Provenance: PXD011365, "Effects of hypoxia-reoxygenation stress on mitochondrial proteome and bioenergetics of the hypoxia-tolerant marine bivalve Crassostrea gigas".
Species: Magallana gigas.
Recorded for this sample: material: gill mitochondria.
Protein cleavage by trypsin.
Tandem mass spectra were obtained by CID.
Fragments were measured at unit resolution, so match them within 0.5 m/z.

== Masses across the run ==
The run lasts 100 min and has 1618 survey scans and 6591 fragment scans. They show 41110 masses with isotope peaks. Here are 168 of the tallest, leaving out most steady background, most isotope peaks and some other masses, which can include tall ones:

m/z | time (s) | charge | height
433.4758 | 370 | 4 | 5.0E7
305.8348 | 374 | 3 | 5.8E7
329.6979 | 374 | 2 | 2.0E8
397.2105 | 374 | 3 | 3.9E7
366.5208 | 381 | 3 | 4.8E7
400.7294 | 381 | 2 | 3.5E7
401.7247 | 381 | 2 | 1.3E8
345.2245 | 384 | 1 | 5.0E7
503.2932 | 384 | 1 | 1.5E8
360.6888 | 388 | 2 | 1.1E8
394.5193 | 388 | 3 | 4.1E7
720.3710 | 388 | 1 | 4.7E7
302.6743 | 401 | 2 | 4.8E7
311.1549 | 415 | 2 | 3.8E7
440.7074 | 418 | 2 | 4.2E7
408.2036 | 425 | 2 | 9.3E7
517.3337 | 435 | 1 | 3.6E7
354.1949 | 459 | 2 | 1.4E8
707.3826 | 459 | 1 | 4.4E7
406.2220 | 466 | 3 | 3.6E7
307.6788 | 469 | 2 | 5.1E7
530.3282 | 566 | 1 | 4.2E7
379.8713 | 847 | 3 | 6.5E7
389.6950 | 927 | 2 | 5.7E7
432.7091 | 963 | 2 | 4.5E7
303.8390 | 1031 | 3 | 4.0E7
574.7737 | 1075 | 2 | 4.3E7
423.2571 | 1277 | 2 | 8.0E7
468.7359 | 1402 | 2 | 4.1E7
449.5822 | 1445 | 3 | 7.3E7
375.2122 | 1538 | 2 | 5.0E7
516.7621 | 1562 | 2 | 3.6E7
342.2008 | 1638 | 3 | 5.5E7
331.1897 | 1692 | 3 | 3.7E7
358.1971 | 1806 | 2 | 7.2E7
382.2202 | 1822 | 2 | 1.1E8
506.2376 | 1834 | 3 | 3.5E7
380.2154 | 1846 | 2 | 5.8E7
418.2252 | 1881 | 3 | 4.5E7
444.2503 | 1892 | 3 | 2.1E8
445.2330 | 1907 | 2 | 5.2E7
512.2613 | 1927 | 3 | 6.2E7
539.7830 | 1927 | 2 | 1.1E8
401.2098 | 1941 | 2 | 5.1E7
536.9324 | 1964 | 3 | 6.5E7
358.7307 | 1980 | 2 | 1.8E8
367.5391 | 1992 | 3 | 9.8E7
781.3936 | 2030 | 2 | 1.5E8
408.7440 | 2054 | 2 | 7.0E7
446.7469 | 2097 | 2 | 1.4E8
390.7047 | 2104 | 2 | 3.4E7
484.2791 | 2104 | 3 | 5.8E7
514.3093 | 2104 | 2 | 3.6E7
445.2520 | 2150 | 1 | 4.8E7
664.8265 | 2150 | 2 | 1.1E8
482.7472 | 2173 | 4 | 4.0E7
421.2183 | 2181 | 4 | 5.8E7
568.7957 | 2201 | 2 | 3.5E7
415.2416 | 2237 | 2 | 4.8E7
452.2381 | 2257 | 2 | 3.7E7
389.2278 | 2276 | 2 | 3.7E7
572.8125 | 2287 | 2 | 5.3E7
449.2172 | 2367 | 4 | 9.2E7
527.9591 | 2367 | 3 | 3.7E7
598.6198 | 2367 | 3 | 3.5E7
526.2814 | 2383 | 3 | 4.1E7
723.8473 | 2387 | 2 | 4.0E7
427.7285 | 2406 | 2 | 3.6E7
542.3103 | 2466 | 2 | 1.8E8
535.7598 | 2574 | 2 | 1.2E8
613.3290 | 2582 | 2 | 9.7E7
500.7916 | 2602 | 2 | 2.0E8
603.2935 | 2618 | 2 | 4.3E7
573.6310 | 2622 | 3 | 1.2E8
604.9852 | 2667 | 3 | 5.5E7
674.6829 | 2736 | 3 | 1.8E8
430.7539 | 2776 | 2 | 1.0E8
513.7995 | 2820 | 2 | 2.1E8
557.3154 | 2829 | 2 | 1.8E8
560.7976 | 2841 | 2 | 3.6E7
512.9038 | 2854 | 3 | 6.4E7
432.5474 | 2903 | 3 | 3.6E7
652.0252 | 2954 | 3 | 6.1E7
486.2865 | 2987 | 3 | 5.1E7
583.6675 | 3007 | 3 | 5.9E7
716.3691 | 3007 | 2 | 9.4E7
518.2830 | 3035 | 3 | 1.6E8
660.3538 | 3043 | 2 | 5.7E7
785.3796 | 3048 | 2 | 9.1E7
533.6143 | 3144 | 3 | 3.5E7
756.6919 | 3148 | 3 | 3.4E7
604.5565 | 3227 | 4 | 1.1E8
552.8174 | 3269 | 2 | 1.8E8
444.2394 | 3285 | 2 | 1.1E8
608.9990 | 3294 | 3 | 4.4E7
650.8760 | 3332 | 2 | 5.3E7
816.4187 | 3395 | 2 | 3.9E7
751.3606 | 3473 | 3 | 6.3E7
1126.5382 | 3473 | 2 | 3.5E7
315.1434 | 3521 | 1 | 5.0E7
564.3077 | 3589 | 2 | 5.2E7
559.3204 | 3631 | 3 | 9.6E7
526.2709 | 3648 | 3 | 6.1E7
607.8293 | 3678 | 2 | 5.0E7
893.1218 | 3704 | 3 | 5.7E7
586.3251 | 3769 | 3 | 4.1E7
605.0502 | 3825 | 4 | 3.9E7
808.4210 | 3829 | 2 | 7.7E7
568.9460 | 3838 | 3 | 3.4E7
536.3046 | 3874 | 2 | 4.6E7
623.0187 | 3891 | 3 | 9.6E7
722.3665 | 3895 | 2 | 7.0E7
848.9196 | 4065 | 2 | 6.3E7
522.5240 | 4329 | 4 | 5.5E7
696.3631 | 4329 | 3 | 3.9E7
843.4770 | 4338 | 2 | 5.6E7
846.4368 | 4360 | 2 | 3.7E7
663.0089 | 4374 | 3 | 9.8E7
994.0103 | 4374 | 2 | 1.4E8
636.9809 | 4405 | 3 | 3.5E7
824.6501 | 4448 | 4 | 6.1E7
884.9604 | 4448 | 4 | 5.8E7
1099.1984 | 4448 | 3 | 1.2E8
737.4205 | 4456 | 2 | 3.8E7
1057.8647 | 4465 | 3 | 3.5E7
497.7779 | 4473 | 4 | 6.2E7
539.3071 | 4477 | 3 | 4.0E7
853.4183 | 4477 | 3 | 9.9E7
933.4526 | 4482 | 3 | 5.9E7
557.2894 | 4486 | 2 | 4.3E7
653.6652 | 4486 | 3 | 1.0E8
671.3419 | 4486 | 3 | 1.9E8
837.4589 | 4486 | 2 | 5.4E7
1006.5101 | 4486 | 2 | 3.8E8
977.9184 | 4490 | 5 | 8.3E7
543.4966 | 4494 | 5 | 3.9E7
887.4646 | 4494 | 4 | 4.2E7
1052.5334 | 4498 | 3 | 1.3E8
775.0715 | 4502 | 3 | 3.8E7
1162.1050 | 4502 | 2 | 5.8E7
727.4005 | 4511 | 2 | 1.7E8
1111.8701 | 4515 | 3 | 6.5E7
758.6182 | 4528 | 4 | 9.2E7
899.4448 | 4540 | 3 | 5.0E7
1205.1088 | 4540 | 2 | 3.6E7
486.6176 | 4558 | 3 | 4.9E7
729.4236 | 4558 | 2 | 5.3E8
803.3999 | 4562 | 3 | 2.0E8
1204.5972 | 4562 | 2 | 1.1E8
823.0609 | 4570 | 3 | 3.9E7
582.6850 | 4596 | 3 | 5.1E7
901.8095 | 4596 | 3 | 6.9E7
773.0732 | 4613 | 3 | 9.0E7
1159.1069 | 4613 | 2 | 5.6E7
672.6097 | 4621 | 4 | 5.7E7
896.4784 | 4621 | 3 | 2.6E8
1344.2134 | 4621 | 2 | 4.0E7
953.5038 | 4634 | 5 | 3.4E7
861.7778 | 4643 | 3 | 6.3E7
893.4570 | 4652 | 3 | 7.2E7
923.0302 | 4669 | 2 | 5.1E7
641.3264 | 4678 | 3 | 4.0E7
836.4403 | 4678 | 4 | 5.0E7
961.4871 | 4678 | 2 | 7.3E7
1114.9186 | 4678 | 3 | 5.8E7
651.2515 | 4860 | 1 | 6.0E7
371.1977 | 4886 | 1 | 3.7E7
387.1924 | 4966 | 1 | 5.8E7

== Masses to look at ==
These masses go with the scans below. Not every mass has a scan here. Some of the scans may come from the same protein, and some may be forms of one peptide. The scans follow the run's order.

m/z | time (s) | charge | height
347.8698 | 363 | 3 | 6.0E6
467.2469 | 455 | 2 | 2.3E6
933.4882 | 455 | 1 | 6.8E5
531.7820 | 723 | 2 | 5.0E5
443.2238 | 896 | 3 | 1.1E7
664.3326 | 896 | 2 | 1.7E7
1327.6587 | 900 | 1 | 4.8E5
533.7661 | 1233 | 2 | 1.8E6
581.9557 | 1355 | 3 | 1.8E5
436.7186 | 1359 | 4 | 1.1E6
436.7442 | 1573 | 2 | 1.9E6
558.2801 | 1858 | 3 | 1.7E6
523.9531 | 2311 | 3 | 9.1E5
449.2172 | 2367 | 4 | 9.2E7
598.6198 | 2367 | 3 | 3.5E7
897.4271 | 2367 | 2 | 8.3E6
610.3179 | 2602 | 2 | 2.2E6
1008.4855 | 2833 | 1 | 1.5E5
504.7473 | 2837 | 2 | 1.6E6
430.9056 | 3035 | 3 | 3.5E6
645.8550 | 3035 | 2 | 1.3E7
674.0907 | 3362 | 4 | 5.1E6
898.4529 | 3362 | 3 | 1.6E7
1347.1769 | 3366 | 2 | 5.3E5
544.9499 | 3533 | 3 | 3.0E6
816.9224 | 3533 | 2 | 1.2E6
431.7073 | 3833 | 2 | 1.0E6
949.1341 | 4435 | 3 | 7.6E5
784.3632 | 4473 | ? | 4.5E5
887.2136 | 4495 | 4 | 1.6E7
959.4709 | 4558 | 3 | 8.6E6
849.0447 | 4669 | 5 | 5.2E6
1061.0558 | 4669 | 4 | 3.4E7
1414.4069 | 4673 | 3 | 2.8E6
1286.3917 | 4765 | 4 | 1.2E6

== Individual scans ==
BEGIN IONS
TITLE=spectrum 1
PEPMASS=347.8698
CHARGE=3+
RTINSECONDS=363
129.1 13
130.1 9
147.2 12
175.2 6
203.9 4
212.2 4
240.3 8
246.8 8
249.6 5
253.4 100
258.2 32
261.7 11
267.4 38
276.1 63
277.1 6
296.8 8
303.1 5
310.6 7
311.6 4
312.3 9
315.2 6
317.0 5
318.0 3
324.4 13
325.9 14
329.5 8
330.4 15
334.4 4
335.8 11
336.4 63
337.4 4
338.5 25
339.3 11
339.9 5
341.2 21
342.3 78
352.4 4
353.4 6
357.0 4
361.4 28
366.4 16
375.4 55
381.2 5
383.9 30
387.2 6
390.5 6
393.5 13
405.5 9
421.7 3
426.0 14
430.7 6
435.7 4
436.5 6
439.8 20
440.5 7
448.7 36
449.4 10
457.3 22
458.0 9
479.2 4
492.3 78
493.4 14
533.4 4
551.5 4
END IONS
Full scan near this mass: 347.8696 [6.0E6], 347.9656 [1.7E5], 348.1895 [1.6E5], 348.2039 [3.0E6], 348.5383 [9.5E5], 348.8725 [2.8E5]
Candidate: KKPPVSEEK, firm
Matched peaks: 147.2 [y1], 276.1 [y2], 492.3 [y4], 393.5 [y7(2+)], 457.3 [y8(2+)], 383.9 [b7(2+)], 448.7 [b8(2+)], 129.1 [y1-H2O or b2(2+)], 342.3 [parent-H2O(3+)], 493.4 [y4 isotope]

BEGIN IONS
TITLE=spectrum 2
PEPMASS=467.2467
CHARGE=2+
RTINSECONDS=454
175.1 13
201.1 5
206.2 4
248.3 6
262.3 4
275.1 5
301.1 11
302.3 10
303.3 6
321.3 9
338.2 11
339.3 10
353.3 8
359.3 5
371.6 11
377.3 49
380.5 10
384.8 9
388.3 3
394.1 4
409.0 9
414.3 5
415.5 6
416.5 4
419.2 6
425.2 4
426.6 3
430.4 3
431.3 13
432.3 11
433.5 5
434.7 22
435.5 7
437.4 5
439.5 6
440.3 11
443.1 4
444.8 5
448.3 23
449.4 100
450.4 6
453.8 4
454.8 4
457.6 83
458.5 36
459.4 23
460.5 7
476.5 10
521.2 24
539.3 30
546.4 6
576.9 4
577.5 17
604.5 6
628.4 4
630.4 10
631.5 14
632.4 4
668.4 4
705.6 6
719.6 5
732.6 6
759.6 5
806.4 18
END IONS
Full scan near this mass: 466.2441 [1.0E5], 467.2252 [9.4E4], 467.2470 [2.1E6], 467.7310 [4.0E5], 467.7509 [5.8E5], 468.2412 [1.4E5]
Candidate: EVQTVETK, firm
Matched peaks: 248.3 [y2], 377.3 [y3], 476.5 [y4], 577.5 [y5], 705.6 [y6], 353.3 [y6(2+)], 359.3 [y3-H2O], 440.3 [b4-H2O], 201.1 [a2]

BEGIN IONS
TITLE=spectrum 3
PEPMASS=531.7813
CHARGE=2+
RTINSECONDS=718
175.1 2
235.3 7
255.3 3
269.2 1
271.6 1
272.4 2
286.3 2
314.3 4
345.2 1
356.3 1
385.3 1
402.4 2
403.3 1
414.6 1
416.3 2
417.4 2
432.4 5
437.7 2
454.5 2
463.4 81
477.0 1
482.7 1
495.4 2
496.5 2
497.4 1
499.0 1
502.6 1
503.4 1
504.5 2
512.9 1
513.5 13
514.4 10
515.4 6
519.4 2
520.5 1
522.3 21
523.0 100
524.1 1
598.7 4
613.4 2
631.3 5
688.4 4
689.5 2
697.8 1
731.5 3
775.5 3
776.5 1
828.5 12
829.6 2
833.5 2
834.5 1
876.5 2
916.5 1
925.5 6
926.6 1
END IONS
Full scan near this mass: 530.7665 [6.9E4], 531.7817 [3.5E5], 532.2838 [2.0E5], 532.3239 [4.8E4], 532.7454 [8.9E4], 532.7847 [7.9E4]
Candidate: HPPGLESPTK, firm
Matched peaks: 432.4 [y4], 731.5 [y7], 828.5 [y8], 925.5 [y9], 463.4 [y9(2+)], 235.3 [b2], 631.3 [b6], 272.4 [y5-H2O(2+)], 314.3 [b3-H2O], 523.0 [parent-H2O(2+)], 829.6 [y8 isotope], 926.6 [y9 isotope]

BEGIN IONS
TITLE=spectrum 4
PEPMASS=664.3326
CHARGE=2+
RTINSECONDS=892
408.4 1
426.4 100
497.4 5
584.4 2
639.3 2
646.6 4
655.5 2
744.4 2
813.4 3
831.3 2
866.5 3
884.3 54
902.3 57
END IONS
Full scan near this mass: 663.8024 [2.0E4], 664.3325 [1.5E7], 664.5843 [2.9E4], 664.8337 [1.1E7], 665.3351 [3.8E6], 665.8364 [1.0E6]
Candidate: AATAEAAASSAPPGR, good
Matched peaks: 426.4 [y4], 884.3 [y10], 744.4 [b9], 831.3 [b10], 902.3 [b11], 866.5 [y10-H2O], 639.3 [b8-H2O]

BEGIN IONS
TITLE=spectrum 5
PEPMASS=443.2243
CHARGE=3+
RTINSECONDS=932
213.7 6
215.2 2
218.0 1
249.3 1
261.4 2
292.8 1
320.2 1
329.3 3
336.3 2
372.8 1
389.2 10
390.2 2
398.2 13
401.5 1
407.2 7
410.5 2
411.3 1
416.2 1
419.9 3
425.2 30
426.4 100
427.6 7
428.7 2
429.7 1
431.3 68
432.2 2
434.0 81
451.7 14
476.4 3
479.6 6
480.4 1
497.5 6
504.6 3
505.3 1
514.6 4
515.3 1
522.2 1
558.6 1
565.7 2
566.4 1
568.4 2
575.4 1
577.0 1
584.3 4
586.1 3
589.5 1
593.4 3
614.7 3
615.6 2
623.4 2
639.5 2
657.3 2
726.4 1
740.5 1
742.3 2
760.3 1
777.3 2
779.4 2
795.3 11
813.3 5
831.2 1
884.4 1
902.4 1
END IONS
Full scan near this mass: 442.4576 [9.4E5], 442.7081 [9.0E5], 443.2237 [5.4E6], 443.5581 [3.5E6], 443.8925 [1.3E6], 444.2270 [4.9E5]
Candidate: AATAEAAASSAPPGR, firm
Matched peaks: 426.4 [y4], 584.3 [y6], 336.3 [y7(2+)], 593.4 [y13(2+)], 657.3 [b8], 451.7 [b11(2+)], 398.2 [y9-H2O(2+)], 434.0 [y10-H2O(2+)]

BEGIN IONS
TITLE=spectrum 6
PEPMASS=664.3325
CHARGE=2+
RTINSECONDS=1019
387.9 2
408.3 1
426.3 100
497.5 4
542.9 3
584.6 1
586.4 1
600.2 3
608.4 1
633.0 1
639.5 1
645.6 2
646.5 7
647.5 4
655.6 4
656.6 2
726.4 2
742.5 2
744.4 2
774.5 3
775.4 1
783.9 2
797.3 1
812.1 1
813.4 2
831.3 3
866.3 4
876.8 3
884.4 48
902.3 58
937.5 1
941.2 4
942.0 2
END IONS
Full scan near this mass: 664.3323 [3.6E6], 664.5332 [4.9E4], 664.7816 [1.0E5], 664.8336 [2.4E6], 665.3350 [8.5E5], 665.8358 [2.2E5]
The same precursor as scan 4, but 2 min later. Shared peaks include that scan's b10, b11, y4 and y10.
Candidate: AATAEAAASSAPPGR, firm
Matched peaks: 426.3 [y4], 884.4 [y10], 542.9 [y12(2+)], 831.3 [b10], 902.3 [b11], 866.3 [y10-H2O]

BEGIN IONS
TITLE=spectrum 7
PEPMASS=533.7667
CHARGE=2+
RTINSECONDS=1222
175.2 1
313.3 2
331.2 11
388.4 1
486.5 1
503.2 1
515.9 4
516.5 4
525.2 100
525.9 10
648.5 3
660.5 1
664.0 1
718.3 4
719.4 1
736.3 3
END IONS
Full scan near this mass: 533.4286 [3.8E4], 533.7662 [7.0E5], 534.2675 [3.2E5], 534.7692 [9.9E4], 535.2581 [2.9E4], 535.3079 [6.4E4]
Candidate: QYDITDRR, fair
Matched peaks: 175.2 [y1], 331.2 [y2], 736.3 [b6], 313.3 [y2-H2O], 718.3 [b6-H2O], 525.2 [parent-H2O(2+)]

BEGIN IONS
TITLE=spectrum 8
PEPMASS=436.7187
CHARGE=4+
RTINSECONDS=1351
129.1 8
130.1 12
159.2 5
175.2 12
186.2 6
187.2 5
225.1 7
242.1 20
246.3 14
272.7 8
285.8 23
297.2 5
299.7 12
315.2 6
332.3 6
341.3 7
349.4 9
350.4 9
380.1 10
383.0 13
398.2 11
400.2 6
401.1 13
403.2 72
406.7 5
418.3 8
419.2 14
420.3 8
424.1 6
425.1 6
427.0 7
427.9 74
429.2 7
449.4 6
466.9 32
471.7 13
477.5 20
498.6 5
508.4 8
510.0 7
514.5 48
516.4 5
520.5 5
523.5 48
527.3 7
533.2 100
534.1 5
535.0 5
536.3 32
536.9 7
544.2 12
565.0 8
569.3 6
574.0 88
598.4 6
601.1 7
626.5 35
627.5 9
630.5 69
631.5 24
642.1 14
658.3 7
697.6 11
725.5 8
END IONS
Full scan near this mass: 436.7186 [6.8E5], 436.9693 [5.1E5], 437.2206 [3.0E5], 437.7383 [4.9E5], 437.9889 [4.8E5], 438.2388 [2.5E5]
Candidate: GKEPWTLHHGGPDNAK, firm
Matched peaks: 332.3 [y3], 544.2 [y5], 272.7 [y5(2+)], 658.3 [y7], 398.2 [y8(2+)], 466.9 [y9(2+)], 523.5 [y10(2+)], 349.4 [y10(3+)], 574.0 [y11(2+)], 383.0 [y11(3+)], 477.5 [y13(3+)], 186.2 [b2], 598.4 [b5], 299.7 [b5(2+)], 401.1 [b11(3+)], 129.1 [y1-H2O], 130.1 [y1-NH3], 429.2 [y4-H2O], 565.0 [y11-H2O(2+)], 297.2 [b3-H2O], 159.2 [imm(W)]

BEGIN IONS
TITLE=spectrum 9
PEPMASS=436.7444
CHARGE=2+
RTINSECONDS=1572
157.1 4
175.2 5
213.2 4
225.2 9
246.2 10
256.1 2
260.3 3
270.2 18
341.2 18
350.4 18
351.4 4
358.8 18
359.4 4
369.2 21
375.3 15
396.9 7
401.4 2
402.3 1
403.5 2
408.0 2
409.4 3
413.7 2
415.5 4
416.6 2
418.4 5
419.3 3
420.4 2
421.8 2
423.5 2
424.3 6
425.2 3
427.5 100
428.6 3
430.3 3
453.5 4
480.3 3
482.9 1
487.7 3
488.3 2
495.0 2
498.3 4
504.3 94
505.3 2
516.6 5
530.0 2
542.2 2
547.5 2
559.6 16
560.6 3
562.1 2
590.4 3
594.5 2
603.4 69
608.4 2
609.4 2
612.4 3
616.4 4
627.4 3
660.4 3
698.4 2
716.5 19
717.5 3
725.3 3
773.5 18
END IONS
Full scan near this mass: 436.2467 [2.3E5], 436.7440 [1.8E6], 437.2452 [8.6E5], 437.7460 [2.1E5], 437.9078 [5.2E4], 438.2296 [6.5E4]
Candidate: VGLVEEAR, firm
Matched peaks: 175.2 [y1], 246.2 [y2], 375.3 [y3], 504.3 [y4], 603.4 [y5], 716.5 [y6], 358.8 [y6(2+)], 773.5 [y7], 270.2 [b3], 369.2 [b4], 498.3 [b5], 627.4 [b6], 480.3 [b5-H2O], 609.4 [b6-H2O], 427.5 [parent-H2O(2+)], 505.3 [y4 isotope], 717.5 [y6 isotope]

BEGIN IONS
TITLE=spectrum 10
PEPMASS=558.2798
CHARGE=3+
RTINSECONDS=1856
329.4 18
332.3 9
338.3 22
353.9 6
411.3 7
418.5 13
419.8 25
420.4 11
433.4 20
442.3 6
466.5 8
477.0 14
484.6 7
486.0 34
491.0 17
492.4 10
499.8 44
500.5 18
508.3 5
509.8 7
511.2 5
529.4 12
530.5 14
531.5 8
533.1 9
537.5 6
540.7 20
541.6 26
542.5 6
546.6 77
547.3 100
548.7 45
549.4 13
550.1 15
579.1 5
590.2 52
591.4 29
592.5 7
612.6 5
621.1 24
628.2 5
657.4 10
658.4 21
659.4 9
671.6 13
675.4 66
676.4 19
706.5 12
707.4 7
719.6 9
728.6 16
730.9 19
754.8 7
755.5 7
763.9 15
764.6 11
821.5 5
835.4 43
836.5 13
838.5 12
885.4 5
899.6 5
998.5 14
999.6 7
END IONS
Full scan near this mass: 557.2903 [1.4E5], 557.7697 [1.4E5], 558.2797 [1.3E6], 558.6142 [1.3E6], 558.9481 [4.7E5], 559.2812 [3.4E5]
Candidate: AGHIIVDEYQNTNAK, firm
Matched peaks: 332.3 [y3], 433.4 [y4], 547.3 [y5], 675.4 [y6], 338.3 [y6(2+)], 838.5 [y7], 419.8 [y7(2+)], 492.4 [b5], 706.5 [b7], 353.9 [b7(2+)], 835.4 [b8], 418.5 [b8(2+)], 998.5 [b9], 499.8 [b9(2+)], 621.1 [b11(2+)], 671.6 [b12(2+)], 728.6 [b13(2+)], 657.4 [y6-H2O], 658.4 [y6-NH3], 821.5 [y7-NH3], 491.0 [b9-H2O(2+)], 763.9 [b14(2+) or y13-H2O(2+)], 659.4 [y6-NH3 isotope], 676.4 [y6 isotope], 707.4 [b7 isotope], 836.5 [b8 isotope], 999.6 [b9 isotope]

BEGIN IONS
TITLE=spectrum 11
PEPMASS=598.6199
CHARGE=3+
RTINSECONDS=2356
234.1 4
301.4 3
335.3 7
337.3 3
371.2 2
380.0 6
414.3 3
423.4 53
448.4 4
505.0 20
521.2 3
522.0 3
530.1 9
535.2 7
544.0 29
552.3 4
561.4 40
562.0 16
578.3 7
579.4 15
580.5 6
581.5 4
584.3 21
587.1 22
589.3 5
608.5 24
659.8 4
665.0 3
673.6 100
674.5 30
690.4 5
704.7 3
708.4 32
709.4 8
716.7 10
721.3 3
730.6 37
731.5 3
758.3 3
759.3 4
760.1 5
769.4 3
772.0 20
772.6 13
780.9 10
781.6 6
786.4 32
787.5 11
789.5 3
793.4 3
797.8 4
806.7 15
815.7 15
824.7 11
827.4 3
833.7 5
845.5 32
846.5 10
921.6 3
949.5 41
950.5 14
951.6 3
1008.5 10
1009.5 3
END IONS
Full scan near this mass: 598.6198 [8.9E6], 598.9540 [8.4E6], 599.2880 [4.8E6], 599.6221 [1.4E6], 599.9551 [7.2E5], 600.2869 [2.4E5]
Candidate: TREGNDLYHEMITSK, firm
Matched peaks: 234.1 [y2], 335.3 [y3], 448.4 [y4], 579.4 [y5], 708.4 [y6], 845.5 [y7], 423.4 [y7(2+)], 1008.5 [y8], 505.0 [y8(2+)], 561.4 [y9(2+)], 786.4 [b7], 949.5 [b8], 544.0 [b9(2+)], 608.5 [b10(2+)], 730.6 [b12(2+)], 780.9 [b13(2+)], 824.7 [b14(2+)], 690.4 [y6-H2O], 827.4 [y7-H2O], 772.0 [b13-H2O(2+)], 815.7 [b14-H2O(2+)], 580.5 [y5 isotope], 709.4 [y6 isotope], 787.5 [b7 isotope], 846.5 [y7 isotope], 950.5 [b8 isotope], 1009.5 [y8 isotope]

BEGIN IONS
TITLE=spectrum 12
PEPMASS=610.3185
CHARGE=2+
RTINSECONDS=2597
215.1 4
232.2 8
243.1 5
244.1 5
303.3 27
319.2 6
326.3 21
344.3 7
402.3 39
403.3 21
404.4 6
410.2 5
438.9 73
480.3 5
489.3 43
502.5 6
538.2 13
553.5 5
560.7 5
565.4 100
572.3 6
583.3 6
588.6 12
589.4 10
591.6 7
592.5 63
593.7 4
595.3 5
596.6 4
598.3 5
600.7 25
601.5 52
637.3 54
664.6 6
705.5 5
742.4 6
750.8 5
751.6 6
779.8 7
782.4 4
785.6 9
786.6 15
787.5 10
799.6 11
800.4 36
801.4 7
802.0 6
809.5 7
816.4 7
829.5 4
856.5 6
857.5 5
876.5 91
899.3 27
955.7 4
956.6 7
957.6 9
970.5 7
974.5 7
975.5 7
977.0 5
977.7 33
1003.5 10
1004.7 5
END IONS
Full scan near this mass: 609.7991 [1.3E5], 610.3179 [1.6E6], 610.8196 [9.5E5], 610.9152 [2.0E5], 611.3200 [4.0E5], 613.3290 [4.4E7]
Candidate: EITPDVYVAGR, firm
Matched peaks: 232.2 [y2], 303.3 [y3], 402.3 [y4], 565.4 [y5], 876.5 [y8], 438.9 [y8(2+)], 977.7 [y9], 489.3 [y9(2+)], 243.1 [b2], 344.3 [b3], 326.3 [b3-H2O], 800.4 [b7-H2O], 970.5 [b9-H2O], 601.5 [parent-H2O(2+)], 801.4 [b7-H2O isotope]

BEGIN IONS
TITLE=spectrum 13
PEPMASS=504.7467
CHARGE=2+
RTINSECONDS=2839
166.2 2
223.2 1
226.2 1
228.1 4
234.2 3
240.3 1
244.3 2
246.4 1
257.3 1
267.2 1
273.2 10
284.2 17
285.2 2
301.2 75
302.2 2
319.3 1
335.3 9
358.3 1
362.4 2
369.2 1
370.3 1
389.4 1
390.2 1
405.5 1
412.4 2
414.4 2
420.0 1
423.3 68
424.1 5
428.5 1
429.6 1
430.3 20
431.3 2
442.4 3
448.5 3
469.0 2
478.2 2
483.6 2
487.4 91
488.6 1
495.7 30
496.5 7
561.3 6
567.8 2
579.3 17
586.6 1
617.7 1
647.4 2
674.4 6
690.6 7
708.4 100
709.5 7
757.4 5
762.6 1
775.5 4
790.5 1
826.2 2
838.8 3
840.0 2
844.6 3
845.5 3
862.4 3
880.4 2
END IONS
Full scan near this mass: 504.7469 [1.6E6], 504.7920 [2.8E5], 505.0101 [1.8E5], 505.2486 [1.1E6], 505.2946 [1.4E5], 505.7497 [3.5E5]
Relative to scan 11, this peptide measures about 785.36 Da lighter. Recurring here: scan 11's y2, y3, y4, y5, y6 and y7(2+).
Candidate: YHEMITSK, good
Matched peaks: 234.2 [y2], 335.3 [y3], 448.5 [y4], 579.3 [y5], 708.4 [y6], 423.3 [y7(2+)], 301.2 [b2], 430.3 [b3], 674.4 [b5], 775.5 [b6], 862.4 [b7], 690.6 [y6-H2O], 284.2 [b2-NH3], 757.4 [b6-H2O], 844.6 [b7-H2O], 273.2 [a2], 495.7 [parent-H2O(2+)], 431.3 [b3 isotope], 709.5 [y6 isotope]

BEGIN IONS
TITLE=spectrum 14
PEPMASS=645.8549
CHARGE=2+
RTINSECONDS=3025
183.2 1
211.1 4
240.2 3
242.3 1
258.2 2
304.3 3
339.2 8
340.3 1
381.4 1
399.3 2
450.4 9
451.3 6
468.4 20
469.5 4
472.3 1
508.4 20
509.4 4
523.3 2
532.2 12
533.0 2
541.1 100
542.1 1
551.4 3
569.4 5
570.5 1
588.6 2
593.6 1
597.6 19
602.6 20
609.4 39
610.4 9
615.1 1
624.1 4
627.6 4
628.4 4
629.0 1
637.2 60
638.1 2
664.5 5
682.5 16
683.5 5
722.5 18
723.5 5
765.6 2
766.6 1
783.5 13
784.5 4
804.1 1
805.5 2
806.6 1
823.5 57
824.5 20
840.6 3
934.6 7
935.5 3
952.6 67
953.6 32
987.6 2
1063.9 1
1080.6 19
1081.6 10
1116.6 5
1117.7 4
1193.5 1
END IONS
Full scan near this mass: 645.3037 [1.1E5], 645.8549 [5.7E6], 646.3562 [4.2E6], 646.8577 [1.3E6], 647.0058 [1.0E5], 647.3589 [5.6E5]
Candidate: PLKETITGFER, firm
Matched peaks: 304.3 [y2], 508.4 [y4], 609.4 [y5], 722.5 [y6], 823.5 [y7], 952.6 [y8], 1080.6 [y9], 541.1 [y9(2+)], 597.6 [y10(2+)], 211.1 [b2], 339.2 [b3], 468.4 [b4], 569.4 [b5], 682.5 [b6], 783.5 [b7], 840.6 [b8], 987.6 [b9], 1116.6 [b10], 934.6 [y8-H2O], 450.4 [b4-H2O], 551.4 [b5-H2O], 664.5 [b6-H2O], 765.6 [b7-H2O], 637.2 [parent-H2O(2+)], 469.5 [b4 isotope], 509.4 [y4 isotope], 570.5 [b5 isotope], 610.4 [y5 isotope], 683.5 [b6 isotope], 723.5 [y6 isotope], 784.5 [b7 isotope], 824.5 [y7 isotope], 953.6 [y8 isotope], 1081.6 [y9 isotope], 1117.7 [b10 isotope]

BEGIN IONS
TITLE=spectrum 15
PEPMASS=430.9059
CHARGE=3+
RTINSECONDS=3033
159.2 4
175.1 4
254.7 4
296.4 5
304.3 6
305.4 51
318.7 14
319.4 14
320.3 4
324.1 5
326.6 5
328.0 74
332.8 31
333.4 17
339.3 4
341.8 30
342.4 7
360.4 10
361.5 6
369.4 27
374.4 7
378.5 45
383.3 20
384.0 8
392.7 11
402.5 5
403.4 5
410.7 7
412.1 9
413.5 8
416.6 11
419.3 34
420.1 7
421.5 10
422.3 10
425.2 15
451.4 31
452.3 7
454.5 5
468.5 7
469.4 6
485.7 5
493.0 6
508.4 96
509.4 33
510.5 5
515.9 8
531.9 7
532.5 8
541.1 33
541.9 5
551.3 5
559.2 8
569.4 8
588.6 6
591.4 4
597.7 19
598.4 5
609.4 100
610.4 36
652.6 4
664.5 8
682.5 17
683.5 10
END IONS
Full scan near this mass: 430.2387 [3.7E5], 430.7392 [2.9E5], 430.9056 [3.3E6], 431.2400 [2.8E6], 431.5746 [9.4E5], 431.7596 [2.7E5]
Same neutral mass as scan 14, at another charge and at about the same time. Shared peaks include that scan's b4, b5, b6, y2, y4, y5, y9(2+) and y10(2+).
Candidate: PLKETITGFER, firm
Matched peaks: 304.3 [y2], 451.4 [y3], 508.4 [y4], 609.4 [y5], 305.4 [y5(2+)], 541.1 [y9(2+)], 597.7 [y10(2+)], 339.3 [b3], 468.5 [b4], 569.4 [b5], 682.5 [b6], 341.8 [b6(2+)], 392.7 [b7(2+)], 559.2 [b10(2+)], 412.1 [b8-H2O(2+) or y7(2+)], 425.2 [parent-H2O(3+)], 452.3 [y3 isotope], 509.4 [y4 isotope], 610.4 [y5 isotope]

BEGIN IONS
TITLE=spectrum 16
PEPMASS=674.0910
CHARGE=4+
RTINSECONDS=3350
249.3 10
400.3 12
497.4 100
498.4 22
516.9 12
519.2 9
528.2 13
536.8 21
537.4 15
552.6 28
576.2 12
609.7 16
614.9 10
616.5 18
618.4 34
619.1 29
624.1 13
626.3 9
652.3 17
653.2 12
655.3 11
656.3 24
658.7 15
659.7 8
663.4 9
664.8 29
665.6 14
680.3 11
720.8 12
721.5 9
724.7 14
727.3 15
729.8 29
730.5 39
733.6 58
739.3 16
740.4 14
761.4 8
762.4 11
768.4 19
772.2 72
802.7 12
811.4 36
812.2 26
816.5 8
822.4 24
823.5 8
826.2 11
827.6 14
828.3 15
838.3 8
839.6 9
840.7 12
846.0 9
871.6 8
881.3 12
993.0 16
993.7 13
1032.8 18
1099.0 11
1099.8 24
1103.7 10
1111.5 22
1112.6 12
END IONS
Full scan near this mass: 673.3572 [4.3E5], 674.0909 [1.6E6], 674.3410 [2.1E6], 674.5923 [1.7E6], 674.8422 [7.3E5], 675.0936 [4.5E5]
Candidate: VISLTDDTSKVSLVYGQM[Oxidation]NEPPGAR, firm
Matched peaks: 400.3 [y4], 497.4 [y5], 626.3 [y6], 618.4 [y11(2+)], 724.7 [y13(2+)], 881.3 [y16(2+)], 761.4 [y21(3+)], 624.1 [b12(2+)], 680.3 [b13(2+)], 729.8 [b14(2+)], 811.4 [b15(2+)], 1099.0 [b20(2+)], 498.4 [y5 isotope]

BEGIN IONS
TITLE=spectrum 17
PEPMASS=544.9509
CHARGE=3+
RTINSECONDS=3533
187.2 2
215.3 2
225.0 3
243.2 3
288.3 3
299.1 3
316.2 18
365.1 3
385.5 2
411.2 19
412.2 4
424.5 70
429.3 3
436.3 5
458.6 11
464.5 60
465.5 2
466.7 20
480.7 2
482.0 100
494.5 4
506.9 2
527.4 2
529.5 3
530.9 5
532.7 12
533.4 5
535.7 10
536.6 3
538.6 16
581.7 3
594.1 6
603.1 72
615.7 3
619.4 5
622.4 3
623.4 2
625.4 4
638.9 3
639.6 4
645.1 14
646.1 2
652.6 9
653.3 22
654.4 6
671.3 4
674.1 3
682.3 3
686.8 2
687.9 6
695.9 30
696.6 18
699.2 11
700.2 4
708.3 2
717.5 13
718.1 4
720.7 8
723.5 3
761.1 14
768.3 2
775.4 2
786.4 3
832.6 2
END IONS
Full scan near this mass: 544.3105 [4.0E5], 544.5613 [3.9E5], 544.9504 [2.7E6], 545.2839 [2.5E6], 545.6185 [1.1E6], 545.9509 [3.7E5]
Candidate: ELWEIDPALHQPGK, good
Matched peaks: 424.5 [y8(2+)], 482.0 [y9(2+)], 538.6 [y10(2+)], 695.9 [y12(2+)], 464.5 [y12(3+)], 243.2 [b2], 671.3 [b5], 786.4 [b6], 653.3 [b5-H2O], 768.3 [b6-H2O], 411.2 [b3-H2O or y4-H2O], 603.1 [y11(2+) or b10(2+)], 654.4 [b5-H2O isotope]

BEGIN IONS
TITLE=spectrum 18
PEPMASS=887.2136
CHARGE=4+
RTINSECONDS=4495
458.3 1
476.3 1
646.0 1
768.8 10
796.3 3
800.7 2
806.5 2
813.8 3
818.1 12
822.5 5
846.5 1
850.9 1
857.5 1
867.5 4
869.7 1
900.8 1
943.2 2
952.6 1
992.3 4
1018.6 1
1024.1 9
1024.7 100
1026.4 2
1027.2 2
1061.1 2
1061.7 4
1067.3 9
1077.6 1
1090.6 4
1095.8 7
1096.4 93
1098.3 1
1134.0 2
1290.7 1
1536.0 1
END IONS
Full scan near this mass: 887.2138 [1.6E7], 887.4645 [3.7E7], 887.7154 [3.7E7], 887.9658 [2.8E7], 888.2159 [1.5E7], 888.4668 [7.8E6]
Candidate: FLSQPFQVAEVFTGQEGKYVPLKETITGFER, good
Matched peaks: 867.5 [y23(3+)], 943.2 [y25(3+)], 992.3 [y26(3+)], 1024.1 [y27(3+)], 1067.3 [y28(3+)]

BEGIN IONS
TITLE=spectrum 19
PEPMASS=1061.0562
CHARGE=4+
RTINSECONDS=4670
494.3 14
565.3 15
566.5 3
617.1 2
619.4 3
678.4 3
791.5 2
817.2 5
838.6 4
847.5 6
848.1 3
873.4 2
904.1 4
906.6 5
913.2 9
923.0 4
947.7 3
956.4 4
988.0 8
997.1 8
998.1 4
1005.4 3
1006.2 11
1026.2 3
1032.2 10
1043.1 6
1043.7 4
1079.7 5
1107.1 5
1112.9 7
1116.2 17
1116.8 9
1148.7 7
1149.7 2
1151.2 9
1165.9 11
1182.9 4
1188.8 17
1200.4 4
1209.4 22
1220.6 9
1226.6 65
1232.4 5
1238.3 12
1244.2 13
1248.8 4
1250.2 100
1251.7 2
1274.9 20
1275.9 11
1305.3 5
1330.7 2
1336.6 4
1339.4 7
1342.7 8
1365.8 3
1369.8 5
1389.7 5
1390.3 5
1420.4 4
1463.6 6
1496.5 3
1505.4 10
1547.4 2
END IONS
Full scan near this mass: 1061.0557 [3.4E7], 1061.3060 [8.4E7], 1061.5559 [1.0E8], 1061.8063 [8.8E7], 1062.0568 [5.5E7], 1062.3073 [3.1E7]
Candidate: TDTVLPIHAEAPAFTEMSVEQEVLETGIKVVDLLAPYSK, firm
Matched peaks: 494.3 [y4], 565.3 [y5], 678.4 [y6], 791.5 [y7], 906.6 [y8], 1116.2 [y20(2+)], 1165.9 [y21(2+)], 1209.4 [y22(2+)], 1274.9 [y23(2+)], 1339.4 [y24(2+)], 1389.7 [y25(2+)], 1547.4 [y28(2+)], 1032.2 [y28(3+)], 1238.3 [y34(3+)], 1342.7 [y37(3+)], 1148.7 [b11], 847.5 [b16(2+)], 913.2 [b17(2+)], 1006.2 [b19(2+)], 1248.8 [b23(2+)], 1305.3 [b24(2+)], 1369.8 [b25(2+)], 1420.4 [b26(2+)], 1505.4 [b28(2+)], 1151.2 [b32(3+)], 1188.8 [b33(3+)], 1226.6 [b34(3+)], 1250.2 [b35(3+)], 566.5 [y5 isotope], 1149.7 [b11 isotope]

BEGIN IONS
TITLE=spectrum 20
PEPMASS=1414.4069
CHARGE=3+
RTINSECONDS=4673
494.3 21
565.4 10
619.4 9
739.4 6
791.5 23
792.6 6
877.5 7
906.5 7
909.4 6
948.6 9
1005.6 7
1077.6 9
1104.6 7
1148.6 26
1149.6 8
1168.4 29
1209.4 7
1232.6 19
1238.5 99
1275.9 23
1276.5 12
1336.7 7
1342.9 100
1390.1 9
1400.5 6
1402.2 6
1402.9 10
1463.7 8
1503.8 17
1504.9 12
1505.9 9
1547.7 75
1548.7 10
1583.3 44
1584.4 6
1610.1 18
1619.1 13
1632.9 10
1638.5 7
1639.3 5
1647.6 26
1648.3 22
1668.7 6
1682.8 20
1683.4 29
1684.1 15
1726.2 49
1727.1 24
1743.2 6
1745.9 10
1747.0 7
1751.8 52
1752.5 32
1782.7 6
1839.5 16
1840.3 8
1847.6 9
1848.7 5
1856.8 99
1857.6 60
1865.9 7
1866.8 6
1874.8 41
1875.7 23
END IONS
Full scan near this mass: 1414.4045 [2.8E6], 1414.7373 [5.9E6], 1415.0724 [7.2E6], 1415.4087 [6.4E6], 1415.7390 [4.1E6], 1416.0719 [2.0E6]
Same neutral mass as scan 19, at another charge and at about the same time. The peaks in common include that scan's b11, y4, y5, y7, y8, y22(2+), y25(2+) and y28(2+).
Candidate: TDTVLPIHAEAPAFTEMSVEQEVLETGIKVVDLLAPYSK, firm
Matched peaks: 494.3 [y4], 565.4 [y5], 791.5 [y7], 906.5 [y8], 1005.6 [y9], 1104.6 [y10], 1232.6 [y11], 1402.9 [y13], 1503.8 [y14], 1632.9 [y15], 1745.9 [y16], 1209.4 [y22(2+)], 1390.1 [y25(2+)], 1547.7 [y28(2+)], 1647.6 [y30(2+)], 1682.8 [y31(2+)], 1751.8 [y32(2+)], 1168.4 [y32(3+)], 1856.8 [y34(2+)], 1275.9 [y35(3+)], 877.5 [b8], 948.6 [b9], 1077.6 [b10], 1148.6 [b11], 1463.7 [b14], 1619.1 [b30(2+)], 1668.7 [b31(2+)], 1726.2 [b32(2+)], 1782.7 [b33(2+)], 1874.8 [b35(2+)], 1638.5 [y30-H2O(2+)], 1847.6 [y34-H2O(2+)], 1610.1 [b30-H2O(2+)], 792.6 [y7 isotope], 1149.6 [b11 isotope], 1504.9 [y14 isotope], 1747.0 [y16 isotope]

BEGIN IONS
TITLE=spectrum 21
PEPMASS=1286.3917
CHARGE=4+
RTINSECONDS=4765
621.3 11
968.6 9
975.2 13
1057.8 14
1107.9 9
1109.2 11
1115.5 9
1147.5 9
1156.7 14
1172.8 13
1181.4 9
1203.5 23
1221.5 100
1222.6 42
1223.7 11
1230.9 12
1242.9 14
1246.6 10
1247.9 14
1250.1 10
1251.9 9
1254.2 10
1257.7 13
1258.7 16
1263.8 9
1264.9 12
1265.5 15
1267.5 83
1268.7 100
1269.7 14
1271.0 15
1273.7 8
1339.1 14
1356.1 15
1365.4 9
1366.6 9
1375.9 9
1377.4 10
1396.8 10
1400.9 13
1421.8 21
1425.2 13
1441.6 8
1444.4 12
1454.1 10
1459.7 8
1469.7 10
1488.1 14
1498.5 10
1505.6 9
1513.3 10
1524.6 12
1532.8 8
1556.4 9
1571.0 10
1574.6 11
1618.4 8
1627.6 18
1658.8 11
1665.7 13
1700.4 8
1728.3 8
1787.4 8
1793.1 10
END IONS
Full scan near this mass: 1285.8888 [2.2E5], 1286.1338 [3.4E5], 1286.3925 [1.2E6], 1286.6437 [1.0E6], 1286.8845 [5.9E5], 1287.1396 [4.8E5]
Candidate: no reliable match

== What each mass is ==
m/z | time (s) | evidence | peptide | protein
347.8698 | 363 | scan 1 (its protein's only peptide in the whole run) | KKPPVSEEK | Caspase-2 (K1Q2N6) (rests on one peptide)
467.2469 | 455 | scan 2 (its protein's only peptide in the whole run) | EVQTVETK | Fibrillin-2 (K1QGK1) (rests on one peptide)
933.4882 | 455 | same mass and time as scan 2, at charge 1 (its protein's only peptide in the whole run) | EVQTVETK | Fibrillin-2 (K1QGK1) (rests on one peptide)
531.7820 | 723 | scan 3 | HPPGLESPTK | Uncharacterized protein (A0A8W8LVZ9)
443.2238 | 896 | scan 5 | AATAEAAASSAPPGR | ATP synthase subunit beta (A0A8W8M9U1)
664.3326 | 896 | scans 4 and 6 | AATAEAAASSAPPGR | ATP synthase subunit beta (A0A8W8M9U1)
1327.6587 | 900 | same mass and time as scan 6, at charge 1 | AATAEAAASSAPPGR | ATP synthase subunit beta (A0A8W8M9U1)
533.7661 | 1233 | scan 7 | QYDITDRR (uncertain) | -
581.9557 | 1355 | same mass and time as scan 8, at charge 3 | GKEPWTLHHGGPDNAK | Electron transfer flavoprotein-ubiquinone oxidoreductase (A0A8W8LAQ8)
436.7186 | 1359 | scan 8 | GKEPWTLHHGGPDNAK | Electron transfer flavoprotein-ubiquinone oxidoreductase (A0A8W8LAQ8)
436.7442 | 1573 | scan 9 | VGLVEEAR | Glutathione reductase (A0A8W8IL12)
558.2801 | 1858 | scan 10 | AGHIIVDEYQNTNAK | Glutathione reductase (A0A8W8IL12)
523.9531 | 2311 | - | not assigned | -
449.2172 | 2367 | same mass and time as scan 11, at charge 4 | TREGNDLYHEMITSK | ATP synthase subunit beta (A0A8W8M9U1)
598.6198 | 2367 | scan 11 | TREGNDLYHEMITSK | ATP synthase subunit beta (A0A8W8M9U1)
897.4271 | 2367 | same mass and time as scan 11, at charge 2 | TREGNDLYHEMITSK | ATP synthase subunit beta (A0A8W8M9U1)
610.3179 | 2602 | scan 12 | EITPDVYVAGR | Uncharacterized protein (A0A8W8LVZ9)
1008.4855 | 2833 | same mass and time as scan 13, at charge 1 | YHEMITSK | ATP synthase subunit beta (A0A8W8M9U1)
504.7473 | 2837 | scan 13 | YHEMITSK | ATP synthase subunit beta (A0A8W8M9U1)
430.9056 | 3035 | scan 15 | PLKETITGFER | ATP synthase subunit beta (A0A8W8M9U1)
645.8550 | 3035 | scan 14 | PLKETITGFER | ATP synthase subunit beta (A0A8W8M9U1)
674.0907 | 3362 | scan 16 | VISLTDDTSKVSLVYGQM[Oxidation]NEPPGAR | ATP synthase subunit beta (A0A8W8M9U1)
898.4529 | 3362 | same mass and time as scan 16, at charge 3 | VISLTDDTSKVSLVYGQM[Oxidation]NEPPGAR | ATP synthase subunit beta (A0A8W8M9U1)
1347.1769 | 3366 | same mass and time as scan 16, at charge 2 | VISLTDDTSKVSLVYGQM[Oxidation]NEPPGAR | ATP synthase subunit beta (A0A8W8M9U1)
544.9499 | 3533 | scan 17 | ELWEIDPALHQPGK | Electron transfer flavoprotein-ubiquinone oxidoreductase (A0A8W8LAQ8)
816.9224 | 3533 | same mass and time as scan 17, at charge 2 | ELWEIDPALHQPGK | Electron transfer flavoprotein-ubiquinone oxidoreductase (A0A8W8LAQ8)
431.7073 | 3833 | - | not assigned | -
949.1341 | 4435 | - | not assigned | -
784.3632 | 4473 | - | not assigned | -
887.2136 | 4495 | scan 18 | FLSQPFQVAEVFTGQEGKYVPLKETITGFER | ATP synthase subunit beta (A0A8W8M9U1)
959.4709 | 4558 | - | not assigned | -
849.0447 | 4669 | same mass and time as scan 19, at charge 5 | TDTVLPIHAEAPAFTEMSVEQEVLETGIKVVDLLAPYSK | ATP synthase subunit beta (A0A8W8M9U1)
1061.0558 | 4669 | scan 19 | TDTVLPIHAEAPAFTEMSVEQEVLETGIKVVDLLAPYSK | ATP synthase subunit beta (A0A8W8M9U1)
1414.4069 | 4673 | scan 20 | TDTVLPIHAEAPAFTEMSVEQEVLETGIKVVDLLAPYSK | ATP synthase subunit beta (A0A8W8M9U1)
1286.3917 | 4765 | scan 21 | not assigned | -

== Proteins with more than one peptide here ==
- Scans 3 and 12: 2 peptides of Uncharacterized protein (A0A8W8LVZ9, Magallana gigas). These scans cover residues 38-47 and 53-63 of its 447 residues.
- Scans 4, 5, 6, 11, 13, 14, 15, 16, 18, 19 and 20: 7 peptides of ATP synthase subunit beta (A0A8W8M9U1, Magallana gigas). These scans cover residues 46-60, 158-196, 238-277 and 461-491 of its 526 residues.
- Scans 8 and 17: 2 peptides of Electron transfer flavoprotein-ubiquinone oxidoreductase (A0A8W8LAQ8, Magallana gigas). These scans cover residues 272-285 and 476-491 of its 613 residues.
- Scans 9 and 10: 2 peptides of Glutathione reductase (A0A8W8IL12, Magallana gigas). These scans cover residues 33-40 and 284-298 of its 452 residues.